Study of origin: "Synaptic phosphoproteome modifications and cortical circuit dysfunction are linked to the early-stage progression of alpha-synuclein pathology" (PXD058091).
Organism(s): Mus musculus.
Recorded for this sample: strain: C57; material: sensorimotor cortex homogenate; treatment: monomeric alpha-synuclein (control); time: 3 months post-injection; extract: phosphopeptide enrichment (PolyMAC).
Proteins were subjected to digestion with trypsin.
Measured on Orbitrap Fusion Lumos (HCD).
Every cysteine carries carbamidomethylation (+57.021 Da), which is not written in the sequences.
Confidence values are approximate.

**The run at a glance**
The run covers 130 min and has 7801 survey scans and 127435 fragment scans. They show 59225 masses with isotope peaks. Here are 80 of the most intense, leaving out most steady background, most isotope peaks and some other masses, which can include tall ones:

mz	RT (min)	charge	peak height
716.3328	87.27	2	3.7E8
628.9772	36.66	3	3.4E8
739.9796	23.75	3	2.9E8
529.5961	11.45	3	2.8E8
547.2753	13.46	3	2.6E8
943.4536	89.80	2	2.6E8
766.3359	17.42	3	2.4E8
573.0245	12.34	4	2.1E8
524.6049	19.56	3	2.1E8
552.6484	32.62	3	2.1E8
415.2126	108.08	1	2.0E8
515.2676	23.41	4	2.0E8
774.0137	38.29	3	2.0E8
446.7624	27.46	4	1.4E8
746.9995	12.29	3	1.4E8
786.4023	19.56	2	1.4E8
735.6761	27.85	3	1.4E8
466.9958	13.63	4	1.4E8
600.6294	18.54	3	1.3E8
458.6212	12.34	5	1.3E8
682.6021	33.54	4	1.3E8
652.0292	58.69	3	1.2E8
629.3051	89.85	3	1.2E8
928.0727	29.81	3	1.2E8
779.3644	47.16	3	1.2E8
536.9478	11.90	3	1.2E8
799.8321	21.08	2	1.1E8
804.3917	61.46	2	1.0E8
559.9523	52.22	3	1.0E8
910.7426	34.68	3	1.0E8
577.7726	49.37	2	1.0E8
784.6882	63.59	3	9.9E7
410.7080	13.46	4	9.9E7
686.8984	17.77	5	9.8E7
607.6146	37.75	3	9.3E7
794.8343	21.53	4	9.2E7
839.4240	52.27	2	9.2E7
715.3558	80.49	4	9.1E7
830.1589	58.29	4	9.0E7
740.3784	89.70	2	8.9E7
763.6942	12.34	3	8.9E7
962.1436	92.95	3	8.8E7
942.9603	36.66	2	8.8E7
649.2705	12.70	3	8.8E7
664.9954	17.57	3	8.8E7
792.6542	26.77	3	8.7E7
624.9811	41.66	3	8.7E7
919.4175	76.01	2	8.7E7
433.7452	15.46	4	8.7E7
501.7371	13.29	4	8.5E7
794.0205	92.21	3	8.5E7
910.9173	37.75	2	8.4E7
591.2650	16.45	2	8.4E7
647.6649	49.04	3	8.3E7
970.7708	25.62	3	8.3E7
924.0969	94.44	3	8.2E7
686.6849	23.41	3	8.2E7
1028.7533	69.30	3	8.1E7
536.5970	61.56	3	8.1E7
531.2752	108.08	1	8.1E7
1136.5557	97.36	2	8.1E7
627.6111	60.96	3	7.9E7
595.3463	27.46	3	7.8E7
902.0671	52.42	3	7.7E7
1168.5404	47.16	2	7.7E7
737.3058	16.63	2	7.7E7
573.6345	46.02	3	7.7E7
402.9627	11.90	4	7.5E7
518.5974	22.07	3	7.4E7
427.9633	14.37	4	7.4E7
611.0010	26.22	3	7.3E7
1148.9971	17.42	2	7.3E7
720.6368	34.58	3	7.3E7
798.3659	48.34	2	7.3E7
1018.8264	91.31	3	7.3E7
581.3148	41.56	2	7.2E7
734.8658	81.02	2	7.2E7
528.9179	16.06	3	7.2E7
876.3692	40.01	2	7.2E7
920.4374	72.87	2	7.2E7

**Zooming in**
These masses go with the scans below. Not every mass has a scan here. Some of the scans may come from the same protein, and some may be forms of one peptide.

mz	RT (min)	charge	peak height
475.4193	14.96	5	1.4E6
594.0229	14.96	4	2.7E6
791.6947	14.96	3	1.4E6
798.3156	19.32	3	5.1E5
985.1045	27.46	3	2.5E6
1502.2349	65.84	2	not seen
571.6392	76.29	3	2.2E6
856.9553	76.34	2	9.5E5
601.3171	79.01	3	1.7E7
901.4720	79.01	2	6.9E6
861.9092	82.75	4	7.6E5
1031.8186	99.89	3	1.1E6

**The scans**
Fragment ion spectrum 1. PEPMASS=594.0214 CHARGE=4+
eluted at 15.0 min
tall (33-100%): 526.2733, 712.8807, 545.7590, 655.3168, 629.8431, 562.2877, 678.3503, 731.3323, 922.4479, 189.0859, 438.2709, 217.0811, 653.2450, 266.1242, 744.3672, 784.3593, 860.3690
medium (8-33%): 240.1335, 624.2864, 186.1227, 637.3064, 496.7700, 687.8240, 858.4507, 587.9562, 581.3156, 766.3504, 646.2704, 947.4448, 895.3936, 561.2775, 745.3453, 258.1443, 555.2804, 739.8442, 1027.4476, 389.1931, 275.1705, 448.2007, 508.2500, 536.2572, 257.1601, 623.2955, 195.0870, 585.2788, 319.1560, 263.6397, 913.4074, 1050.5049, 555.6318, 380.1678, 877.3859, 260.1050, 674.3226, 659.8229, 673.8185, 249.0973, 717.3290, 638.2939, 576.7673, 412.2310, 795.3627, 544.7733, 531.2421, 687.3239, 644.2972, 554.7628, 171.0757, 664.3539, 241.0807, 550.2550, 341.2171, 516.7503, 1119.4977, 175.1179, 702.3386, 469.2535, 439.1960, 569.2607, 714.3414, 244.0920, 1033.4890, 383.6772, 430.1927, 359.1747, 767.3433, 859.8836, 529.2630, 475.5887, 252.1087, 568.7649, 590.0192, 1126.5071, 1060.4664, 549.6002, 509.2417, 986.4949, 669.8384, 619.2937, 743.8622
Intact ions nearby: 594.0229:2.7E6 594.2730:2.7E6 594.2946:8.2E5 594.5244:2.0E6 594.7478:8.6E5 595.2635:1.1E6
Peptide candidates:
1. SEGKEDVDKMQVDQEEGGHQK (prob. 0.99)
Peak annotations: [(275.1705, "y(2)"), (412.2310, "y(3)"), (469.2535, "y(4)"), (526.2733, "y(5)"), (263.6397, "y(5)++"), (655.3168, "y(6)"), (784.3593, "y(7)"), (1027.4476, "y(9)"), (1126.5071, "y(10)"), (217.0811, "b(2)"), (531.2421, "b(5)"), (266.1242, "b(5)++"), (646.2704, "b(6)"), (745.3453, "b(7)"), (860.3690, "b(8)"), (1119.4977, "b(10)"), (624.2864, "b(11)++"), (673.8185, "b(12)++"), (731.3323, "b(13)++"), (795.3627, "b(14)++"), (859.8836, "b(15)++"), (257.1601, "y(2)-H2O"), (258.1443, "y(2)-NH3"), (509.2417, "y(5)-NH3"), (637.3064, "y(6)-H2O"), (638.2939, "y(6)-NH3"), (319.1560, "y(6)-H2O++"), (766.3504, "y(7)-H2O"), (767.3433, "y(7)-NH3"), (383.6772, "y(7)-H2O++"), (895.3936, "y(8)-NH3"), (448.2007, "y(8)-NH3++"), (554.7628, "y(10)-H2O++"), (913.4074, "y(16)-NH3++"), (189.0859, "a(2)"), (244.0920, "int. EGG"), (252.1087, "int. GGH"), (359.1747, "int. MQV"), (380.1678, "int. GGHQ"), (430.1927, "int. GKED"), (674.3226, "b(12)++ isotope")]

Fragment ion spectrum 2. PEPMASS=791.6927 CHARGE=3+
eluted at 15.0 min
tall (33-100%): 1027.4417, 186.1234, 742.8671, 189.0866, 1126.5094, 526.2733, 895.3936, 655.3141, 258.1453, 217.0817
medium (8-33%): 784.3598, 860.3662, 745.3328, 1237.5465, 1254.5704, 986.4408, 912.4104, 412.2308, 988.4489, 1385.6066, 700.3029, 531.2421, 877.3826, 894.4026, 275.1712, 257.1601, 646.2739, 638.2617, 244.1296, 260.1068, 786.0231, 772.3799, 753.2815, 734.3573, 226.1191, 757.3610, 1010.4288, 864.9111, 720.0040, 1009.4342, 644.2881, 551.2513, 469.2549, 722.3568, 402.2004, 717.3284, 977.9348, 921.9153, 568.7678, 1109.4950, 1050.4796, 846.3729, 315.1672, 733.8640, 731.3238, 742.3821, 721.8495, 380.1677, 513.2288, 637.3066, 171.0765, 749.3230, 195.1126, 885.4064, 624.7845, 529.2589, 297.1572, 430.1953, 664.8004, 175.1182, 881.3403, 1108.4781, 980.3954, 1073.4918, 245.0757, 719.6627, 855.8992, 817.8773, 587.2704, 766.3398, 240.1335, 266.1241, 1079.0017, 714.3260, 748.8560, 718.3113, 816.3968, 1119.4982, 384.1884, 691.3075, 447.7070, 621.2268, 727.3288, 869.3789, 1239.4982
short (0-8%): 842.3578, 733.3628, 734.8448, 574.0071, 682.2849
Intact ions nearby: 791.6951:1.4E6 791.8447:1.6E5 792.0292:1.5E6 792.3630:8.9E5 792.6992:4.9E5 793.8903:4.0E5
Same neutral mass as scan 1, at another charge and at about the same time. Recurring here: that scan's y(2), y(3), y(4), y(5), y(6), y(7), y(9) and y(10).
Peptide candidates:
1. SEGKEDVDKMQVDQEEGGHQK (prob. 0.99)
Peak annotations: [(275.1712, "y(2)"), (412.2308, "y(3)"), (469.2549, "y(4)"), (526.2733, "y(5)"), (655.3141, "y(6)"), (784.3598, "y(7)"), (912.4104, "y(8)"), (1027.4417, "y(9)"), (1126.5094, "y(10)"), (1254.5704, "y(11)"), (1385.6066, "y(12)"), (757.3610, "y(13)++"), (921.9153, "y(16)++"), (986.4408, "y(17)++"), (1050.4796, "y(18)++"), (1079.0017, "y(19)++"), (719.6627, "y(19)+++"), (217.0817, "b(2)"), (402.2004, "b(4)"), (531.2421, "b(5)"), (266.1241, "b(5)++"), (646.2739, "b(6)"), (745.3328, "b(7)"), (860.3662, "b(8)"), (988.4489, "b(9)"), (1119.4982, "b(10)"), (731.3238, "b(13)++"), (257.1601, "y(2)-H2O"), (258.1453, "y(2)-NH3"), (637.3066, "y(6)-H2O"), (766.3398, "y(7)-H2O"), (894.4026, "y(8)-H2O"), (895.3936, "y(8)-NH3"), (447.7070, "y(8)-H2O++"), (1009.4342, "y(9)-H2O"), (1010.4288, "y(9)-NH3"), (1109.4950, "y(10)-NH3"), (1237.5465, "y(11)-NH3"), (748.8560, "y(13)-NH3++"), (855.8992, "y(15)-NH3++"), (977.9348, "y(17)-NH3++"), (384.1884, "b(4)-H2O"), (513.2288, "b(5)-H2O"), (727.3288, "b(7)-H2O"), (842.3578, "b(8)-H2O"), (551.2513, "b(10)-H2O++"), (664.8004, "b(12)-H2O++"), (189.0866, "a(2)"), (786.0231, "p-NH3+++"), (186.1234, "int. GK"), (244.1296, "int. DK"), (245.0757, "int. ED"), (260.1068, "int. MQ"), (297.1572, "int. EGK-H2O"), (315.1672, "int. EGK"), (380.1677, "int. GGHQ"), (430.1953, "int. GKED")]

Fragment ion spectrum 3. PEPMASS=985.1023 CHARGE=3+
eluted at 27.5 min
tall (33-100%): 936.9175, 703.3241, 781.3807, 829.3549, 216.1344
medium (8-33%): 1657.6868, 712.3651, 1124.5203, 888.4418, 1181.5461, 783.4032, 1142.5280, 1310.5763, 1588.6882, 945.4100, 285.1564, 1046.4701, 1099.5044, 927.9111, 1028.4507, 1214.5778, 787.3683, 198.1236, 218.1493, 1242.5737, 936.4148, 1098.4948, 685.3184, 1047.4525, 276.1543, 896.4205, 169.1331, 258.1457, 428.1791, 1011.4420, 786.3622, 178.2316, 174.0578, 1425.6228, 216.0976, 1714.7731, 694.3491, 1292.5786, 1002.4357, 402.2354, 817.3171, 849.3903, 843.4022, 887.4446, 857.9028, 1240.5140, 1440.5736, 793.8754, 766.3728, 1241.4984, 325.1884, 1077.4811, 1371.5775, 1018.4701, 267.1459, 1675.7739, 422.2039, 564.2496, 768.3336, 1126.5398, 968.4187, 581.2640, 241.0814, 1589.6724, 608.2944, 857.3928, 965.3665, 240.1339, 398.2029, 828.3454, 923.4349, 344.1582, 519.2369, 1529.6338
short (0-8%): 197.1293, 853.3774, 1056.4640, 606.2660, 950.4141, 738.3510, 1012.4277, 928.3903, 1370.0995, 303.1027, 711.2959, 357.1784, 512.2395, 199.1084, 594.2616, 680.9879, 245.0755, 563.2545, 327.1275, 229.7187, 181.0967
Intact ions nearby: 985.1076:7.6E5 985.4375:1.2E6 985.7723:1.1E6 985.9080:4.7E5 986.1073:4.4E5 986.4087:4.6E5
Peptide candidates:
1. (ac)-MEEGGRDKTPVQSQQPSATT(ph)PSGADEK (prob. 0.80)
Peak annotations: [(276.1543, "y(2)"), (519.2369, "y(5)"), (606.2660, "y(6)"), (703.3241, "y(7)"), (1240.5140, "y(12)"), (174.0578, "b(1)"), (303.1027, "b(2)"), (817.3171, "b(7)"), (945.4100, "b(8)"), (1046.4701, "b(9)"), (1242.5737, "b(11)"), (857.3928, "b(15)++"), (258.1457, "y(2)-H2O"), (685.3184, "y(7)-H2O"), (786.3622, "y(8)-H3PO4"), (1142.5280, "y(12)-H3PO4"), (928.3903, "b(8)-NH3"), (1028.4507, "b(9)-H2O"), (563.2545, "b(10)-H2O++"), (1214.5778, "a(11)"), (216.0976, "int. SGA"), (325.1884, "int. PVQ"), (344.1582, "int. QSQ"), (357.1784, "int. PSAT"), (428.1791, "int. PSGAD")]

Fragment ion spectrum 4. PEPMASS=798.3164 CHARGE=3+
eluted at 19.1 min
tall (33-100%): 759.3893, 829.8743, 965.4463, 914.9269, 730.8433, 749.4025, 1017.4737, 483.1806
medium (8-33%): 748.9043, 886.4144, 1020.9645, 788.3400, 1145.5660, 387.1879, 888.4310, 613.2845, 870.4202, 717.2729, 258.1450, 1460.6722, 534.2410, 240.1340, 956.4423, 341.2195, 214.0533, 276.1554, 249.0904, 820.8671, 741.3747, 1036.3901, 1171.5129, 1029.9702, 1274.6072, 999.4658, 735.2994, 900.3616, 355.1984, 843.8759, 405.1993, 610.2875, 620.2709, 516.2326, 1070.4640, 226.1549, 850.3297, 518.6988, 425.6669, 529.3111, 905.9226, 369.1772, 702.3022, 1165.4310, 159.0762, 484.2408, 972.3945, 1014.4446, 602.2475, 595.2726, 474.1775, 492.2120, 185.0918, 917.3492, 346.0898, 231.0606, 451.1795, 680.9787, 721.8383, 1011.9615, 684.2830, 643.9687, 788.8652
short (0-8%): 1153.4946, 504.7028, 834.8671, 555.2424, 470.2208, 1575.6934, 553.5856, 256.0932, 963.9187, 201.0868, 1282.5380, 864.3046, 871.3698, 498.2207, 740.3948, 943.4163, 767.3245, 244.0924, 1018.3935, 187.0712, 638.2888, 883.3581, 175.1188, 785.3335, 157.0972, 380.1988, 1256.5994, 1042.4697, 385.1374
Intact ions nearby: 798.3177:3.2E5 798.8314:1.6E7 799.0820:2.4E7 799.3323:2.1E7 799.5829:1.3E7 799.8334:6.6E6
Peptide candidates:
1. TGS(ph)EHN(deam)GPMDGQSGSETSPDPPK (prob. 0.20)
2. TGSEHNGPMDGQS(ph)GSETSPDPPK isolated at M+1 (prob. 0.05)
3. TGS(ph)EHNGPMDGQ(deam)SGSETSPDPPK (prob. 0.05)
Peak annotations, taking the likeliest candidate: [(341.2195, "y(3)"), (741.3747, "y(7)"), (870.4202, "y(8)"), (843.8759, "y(17)++"), (159.0762, "b(2)"), (226.1549, "y(2)-H2O"), (470.2208, "y(9)-H2O++"), (834.8671, "y(17)-H2O++")]

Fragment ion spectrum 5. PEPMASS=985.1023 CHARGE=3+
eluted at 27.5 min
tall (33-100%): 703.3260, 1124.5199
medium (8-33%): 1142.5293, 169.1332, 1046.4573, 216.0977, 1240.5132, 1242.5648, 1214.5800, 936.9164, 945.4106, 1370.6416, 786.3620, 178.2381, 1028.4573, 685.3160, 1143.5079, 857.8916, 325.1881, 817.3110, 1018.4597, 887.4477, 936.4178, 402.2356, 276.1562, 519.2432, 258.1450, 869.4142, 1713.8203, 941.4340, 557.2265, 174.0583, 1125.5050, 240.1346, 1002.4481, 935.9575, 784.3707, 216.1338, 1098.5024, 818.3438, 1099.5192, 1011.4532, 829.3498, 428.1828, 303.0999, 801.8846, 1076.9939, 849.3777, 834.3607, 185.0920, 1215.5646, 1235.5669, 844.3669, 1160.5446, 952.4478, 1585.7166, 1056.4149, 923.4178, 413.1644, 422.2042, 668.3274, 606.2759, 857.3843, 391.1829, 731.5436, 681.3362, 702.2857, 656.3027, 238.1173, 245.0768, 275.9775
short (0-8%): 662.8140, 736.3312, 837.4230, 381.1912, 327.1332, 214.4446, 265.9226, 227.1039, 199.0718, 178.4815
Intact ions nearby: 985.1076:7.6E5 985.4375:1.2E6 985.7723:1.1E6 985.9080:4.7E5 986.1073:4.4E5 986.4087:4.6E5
Peptide candidates:
1. (ac)-MEEGGRDKTPVQSQQPSATT(ph)PSGADEK (prob. 0.90)
Peak annotations: [(276.1562, "y(2)"), (391.1829, "y(3)"), (519.2432, "y(5)"), (606.2759, "y(6)"), (703.3260, "y(7)"), (1056.4149, "y(10)"), (1240.5132, "y(12)"), (174.0583, "b(1)"), (303.0999, "b(2)"), (702.2857, "b(6)"), (817.3110, "b(7)"), (945.4106, "b(8)"), (1046.4573, "b(9)"), (1143.5079, "b(10)"), (1242.5648, "b(11)"), (1370.6416, "b(12)"), (1585.7166, "b(14)"), (1713.8203, "b(15)"), (857.3843, "b(15)++"), (258.1450, "y(2)-H2O"), (685.3160, "y(7)-H2O"), (786.3620, "y(8)-H3PO4"), (1142.5293, "y(12)-H3PO4"), (1028.4573, "b(9)-H2O"), (1125.5050, "b(10)-H2O"), (784.3707, "b(14)-H2O++"), (1076.9939, "b(20)-H3PO4++"), (1018.4597, "a(9)"), (1214.5800, "a(11)"), (952.4478, "p-H3PO4+++"), (185.0920, "int. PS"), (216.0977, "int. QS"), (245.0768, "int. DE"), (325.1881, "int. PVQ"), (857.8916, "b(15)++ isotope")]

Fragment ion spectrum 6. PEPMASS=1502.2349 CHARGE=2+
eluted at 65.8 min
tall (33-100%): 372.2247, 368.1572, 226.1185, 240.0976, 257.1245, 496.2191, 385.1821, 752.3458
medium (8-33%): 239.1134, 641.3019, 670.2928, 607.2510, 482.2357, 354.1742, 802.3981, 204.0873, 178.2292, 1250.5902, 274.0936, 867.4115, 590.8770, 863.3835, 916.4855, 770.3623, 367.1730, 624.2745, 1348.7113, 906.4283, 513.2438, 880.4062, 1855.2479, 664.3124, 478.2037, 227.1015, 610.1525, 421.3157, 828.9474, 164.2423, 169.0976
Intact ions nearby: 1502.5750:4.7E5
Peptide candidates: unassigned

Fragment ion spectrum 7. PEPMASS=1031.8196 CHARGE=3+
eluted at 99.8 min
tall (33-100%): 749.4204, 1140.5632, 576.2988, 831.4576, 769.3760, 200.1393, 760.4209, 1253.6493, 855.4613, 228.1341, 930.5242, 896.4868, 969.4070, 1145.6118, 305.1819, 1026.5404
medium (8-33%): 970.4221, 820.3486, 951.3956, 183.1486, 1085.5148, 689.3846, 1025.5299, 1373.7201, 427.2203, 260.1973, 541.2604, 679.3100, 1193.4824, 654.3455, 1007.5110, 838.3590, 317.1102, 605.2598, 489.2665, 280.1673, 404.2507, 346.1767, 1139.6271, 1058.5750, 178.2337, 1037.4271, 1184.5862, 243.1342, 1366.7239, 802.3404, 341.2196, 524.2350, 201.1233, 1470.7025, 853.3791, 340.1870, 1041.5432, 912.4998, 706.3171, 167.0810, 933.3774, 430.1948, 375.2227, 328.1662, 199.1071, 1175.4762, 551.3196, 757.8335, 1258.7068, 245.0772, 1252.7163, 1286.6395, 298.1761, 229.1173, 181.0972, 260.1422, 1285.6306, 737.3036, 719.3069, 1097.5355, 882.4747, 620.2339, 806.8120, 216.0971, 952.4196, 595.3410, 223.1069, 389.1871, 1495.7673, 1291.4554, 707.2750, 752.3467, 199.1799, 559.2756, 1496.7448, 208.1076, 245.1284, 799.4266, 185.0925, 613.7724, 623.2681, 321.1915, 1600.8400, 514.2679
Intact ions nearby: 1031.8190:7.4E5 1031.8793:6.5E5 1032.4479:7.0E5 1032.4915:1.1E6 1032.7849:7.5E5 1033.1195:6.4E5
Peptide candidates:
1. S(ph)YSSSSGSLMPSLENLDLSQVAAISNDLK (prob. 0.40)
2. SYSS(ph)SSGSLMPSLENLDLSQVAAISNDLK (prob. 0.15)
3. SYS(ph)SSSGSLMPSLENLDLSQVAAISNDLK (prob. 0.15)
4. SYSSS(ph)SGSLMPSLENLDLSQVAAISNDLK (prob. 0.10)
The site of the modification is ambiguous.
Peak annotations, taking the likeliest candidate: [(260.1973, "y(2)"), (375.2227, "y(3)"), (489.2665, "y(4)"), (576.2988, "y(5)"), (689.3846, "y(6)"), (760.4209, "y(7)"), (831.4576, "y(8)"), (930.5242, "y(9)"), (1058.5750, "y(10)"), (1145.6118, "y(11)"), (1258.7068, "y(12)"), (1373.7201, "y(13)"), (1600.8400, "y(15)"), (559.2756, "y(5)-NH3"), (912.4998, "y(9)-H2O"), (1041.5432, "y(10)-NH3"), (1286.6395, "y(25)-NH3++"), (838.3590, "b(9)-H3PO4"), (969.4070, "b(10)-H3PO4"), (280.1673, "int. PSL-H2O"), (298.1761, "int. PSL"), (317.1102, "int. SND"), (389.1871, "int. GSLM"), (427.2203, "int. PSLE"), (430.1948, "int. ISND"), (541.2604, "int. PSLEN"), (654.3455, "int. PSLENL")]
Probably co-isolated: NIILEEGKEILVGDVGQTVDDPYTTFVK, 3+, precursor 1031.54. Ions: b(2) 228.1341, b(3) 341.2196, y(5) 595.3410, y(7) 855.4613, b(9) 1026.5404, y(9) 1085.5148, b(10) 1139.6271, y(10) 1184.5862, b(11) 1252.7163, y(11) 1285.6306, y(13) 1470.7025

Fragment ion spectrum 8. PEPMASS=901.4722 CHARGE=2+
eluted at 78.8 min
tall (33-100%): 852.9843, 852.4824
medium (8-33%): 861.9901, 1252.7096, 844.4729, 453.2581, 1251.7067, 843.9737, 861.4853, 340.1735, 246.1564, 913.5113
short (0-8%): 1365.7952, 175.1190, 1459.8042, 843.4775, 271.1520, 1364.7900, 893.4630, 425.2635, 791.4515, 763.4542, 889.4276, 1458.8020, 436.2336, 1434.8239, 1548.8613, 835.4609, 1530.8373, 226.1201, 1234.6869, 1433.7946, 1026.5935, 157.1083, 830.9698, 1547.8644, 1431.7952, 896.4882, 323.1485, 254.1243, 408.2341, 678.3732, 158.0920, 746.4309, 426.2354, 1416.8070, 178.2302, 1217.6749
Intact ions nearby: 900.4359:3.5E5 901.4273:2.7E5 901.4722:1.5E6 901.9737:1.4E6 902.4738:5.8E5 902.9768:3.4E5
Peptide candidates:
1. RNS(ph)LPQIPTLNLEAR (prob. 0.99)
Peak annotations: [(175.1190, "y(1)"), (246.1564, "y(2)"), (913.5113, "y(8)"), (1026.5935, "y(9)"), (1251.7067, "y(11)"), (1364.7900, "y(12)"), (271.1520, "b(2)"), (889.4276, "b(7)"), (157.1083, "y(1)-H2O"), (158.0920, "y(1)-NH3"), (896.4882, "y(8)-NH3"), (1234.6869, "y(11)-NH3"), (1547.8644, "y(14)-H3PO4"), (254.1243, "b(2)-NH3"), (340.1735, "b(3)-H3PO4"), (453.2581, "b(4)-H3PO4"), (678.3732, "b(6)-H3PO4"), (791.4515, "b(7)-H3PO4"), (1458.8020, "b(13)-H3PO4"), (852.4824, "p-H3PO4++"), (426.2354, "int. PTLN"), (1252.7096, "y(11) isotope"), (1459.8042, "b(13)-H3PO4 isotope"), (1548.8613, "y(14)-H3PO4 isotope")]

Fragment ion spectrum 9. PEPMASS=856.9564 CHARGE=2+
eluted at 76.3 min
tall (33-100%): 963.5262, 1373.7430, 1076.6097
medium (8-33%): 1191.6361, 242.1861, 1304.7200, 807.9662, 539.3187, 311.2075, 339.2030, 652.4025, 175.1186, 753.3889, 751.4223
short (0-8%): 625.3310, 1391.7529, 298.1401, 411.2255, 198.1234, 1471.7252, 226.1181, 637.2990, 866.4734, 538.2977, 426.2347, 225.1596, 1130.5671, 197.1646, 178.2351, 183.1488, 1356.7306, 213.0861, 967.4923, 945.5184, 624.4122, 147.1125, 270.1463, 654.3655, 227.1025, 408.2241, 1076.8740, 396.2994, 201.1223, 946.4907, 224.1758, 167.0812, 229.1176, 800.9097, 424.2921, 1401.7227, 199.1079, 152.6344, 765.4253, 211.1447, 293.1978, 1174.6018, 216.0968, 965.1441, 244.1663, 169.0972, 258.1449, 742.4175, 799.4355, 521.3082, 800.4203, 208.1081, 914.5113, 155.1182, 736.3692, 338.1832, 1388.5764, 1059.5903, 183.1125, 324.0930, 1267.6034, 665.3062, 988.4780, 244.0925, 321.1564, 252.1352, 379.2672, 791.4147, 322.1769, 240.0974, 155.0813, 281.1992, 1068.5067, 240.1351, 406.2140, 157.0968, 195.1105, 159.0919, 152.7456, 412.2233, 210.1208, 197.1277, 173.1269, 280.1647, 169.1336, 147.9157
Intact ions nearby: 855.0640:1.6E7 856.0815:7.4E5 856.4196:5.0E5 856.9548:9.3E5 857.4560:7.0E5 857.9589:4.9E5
Peptide candidates:
1. IKS(ph)IDLPIQSSLYR (prob. 0.99)
Peak annotations: [(175.1186, "y(1)"), (338.1832, "y(2)"), (538.2977, "y(4)"), (625.3310, "y(5)"), (753.3889, "y(6)"), (866.4734, "y(7)"), (963.5262, "y(8)"), (1076.6097, "y(9)"), (1191.6361, "y(10)"), (1304.7200, "y(11)"), (1471.7252, "y(12)"), (736.3692, "y(12)++"), (242.1861, "b(2)"), (637.2990, "b(5)"), (321.1564, "y(2)-NH3"), (945.5184, "y(8)-H2O"), (946.4907, "y(8)-NH3"), (1059.5903, "y(9)-NH3"), (1174.6018, "y(10)-NH3"), (1373.7430, "y(12)-H3PO4"), (751.4223, "y(13)-H3PO4++"), (224.1758, "b(2)-H2O"), (225.1596, "b(2)-NH3"), (311.2075, "b(3)-H3PO4"), (424.2921, "b(4)-H3PO4"), (539.3187, "b(5)-H3PO4"), (652.4025, "b(6)-H3PO4"), (807.9662, "p-H3PO4++"), (173.1269, "int. SL-CO"), (183.1125, "int. SL-H2O"), (183.1488, "int. LP-CO"), (201.1223, "int. SL"), (211.1447, "int. LP"), (216.0968, "int. QS"), (229.1176, "int. ID"), (339.2030, "int. PIQ"), (426.2347, "int. PIQS")]

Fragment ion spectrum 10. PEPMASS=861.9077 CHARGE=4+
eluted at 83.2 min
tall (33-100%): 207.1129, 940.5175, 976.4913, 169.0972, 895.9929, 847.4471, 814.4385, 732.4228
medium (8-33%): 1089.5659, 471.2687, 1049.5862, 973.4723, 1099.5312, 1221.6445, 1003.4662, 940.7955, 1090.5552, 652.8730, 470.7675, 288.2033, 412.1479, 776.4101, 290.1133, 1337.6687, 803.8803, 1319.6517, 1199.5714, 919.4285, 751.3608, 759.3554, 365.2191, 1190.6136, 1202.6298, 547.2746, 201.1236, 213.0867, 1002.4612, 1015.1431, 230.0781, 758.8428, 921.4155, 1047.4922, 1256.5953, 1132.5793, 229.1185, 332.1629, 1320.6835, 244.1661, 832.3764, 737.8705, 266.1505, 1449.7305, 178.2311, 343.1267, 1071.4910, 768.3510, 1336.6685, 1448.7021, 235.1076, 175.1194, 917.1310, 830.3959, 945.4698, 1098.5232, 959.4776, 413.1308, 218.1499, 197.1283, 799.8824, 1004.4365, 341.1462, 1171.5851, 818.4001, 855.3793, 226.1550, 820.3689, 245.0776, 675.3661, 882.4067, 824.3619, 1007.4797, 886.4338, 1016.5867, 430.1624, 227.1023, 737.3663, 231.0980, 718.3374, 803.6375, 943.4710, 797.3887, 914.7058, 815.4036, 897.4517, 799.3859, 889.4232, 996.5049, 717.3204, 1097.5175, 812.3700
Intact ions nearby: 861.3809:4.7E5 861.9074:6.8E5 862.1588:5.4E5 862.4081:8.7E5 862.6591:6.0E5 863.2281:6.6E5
Peptide candidates:
1. SFPAYYTSHVQEEQTEVEETIEATKAEEAK (prob. 0.90)
Peak annotations: [(218.1499, "y(2)"), (547.2746, "y(5)"), (675.3661, "y(6)"), (776.4101, "y(7)"), (847.4471, "y(8)"), (976.4913, "y(9)"), (1089.5659, "y(10)"), (1190.6136, "y(11)"), (1319.6517, "y(12)"), (1448.7021, "y(13)"), (889.4232, "y(16)++"), (235.1076, "b(2)"), (332.1629, "b(3)"), (201.1236, "y(2)-NH3"), (959.4776, "y(9)-NH3"), (830.3959, "y(15)-NH3++"), (812.3700, "b(7)-H2O"), (207.1129, "a(2)")]

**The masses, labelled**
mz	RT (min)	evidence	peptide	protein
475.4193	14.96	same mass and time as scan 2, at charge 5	SEGKEDVDKMQVDQEEGGHQK	Hspa4l
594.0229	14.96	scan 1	SEGKEDVDKMQVDQEEGGHQK	Hspa4l
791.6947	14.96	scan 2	SEGKEDVDKMQVDQEEGGHQK	Hspa4l
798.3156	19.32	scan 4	TGS(ph)EHN(deam)GPMDGQSGSETSPDPPK (only a guess)	Hspa4l, if the peptide is right
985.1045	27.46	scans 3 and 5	(ac)-MEEGGRDKTPVQSQQPSATT(ph)PSGADEK	Psmd2
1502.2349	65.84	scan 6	unlabelled	-
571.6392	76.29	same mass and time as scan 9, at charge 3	IKS(ph)IDLPIQSSLYR	Hspa4l
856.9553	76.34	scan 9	IKS(ph)IDLPIQSSLYR	Hspa4l
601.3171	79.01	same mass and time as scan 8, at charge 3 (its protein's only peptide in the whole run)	RNS(ph)LPQIPTLNLEAR	Ptk2b (rests on one peptide)
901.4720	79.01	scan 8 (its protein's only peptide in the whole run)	RNS(ph)LPQIPTLNLEAR	Ptk2b (rests on one peptide)
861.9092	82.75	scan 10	SFPAYYTSHVQEEQTEVEETIEATKAEEAK	Nefl
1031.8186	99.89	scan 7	S(ph)YSSSSGSLMPSLENLDLSQVAAISNDLK (only a guess)	Nefl, if the peptide is right

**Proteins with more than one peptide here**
- Scans 1, 2 and 9: 2 peptides of Heat shock 70 kDa protein 4L (Hspa4l, P48722). These scans cover residues 519-539 and 577-590 of its 838 residues. Scan 4 may belong here too.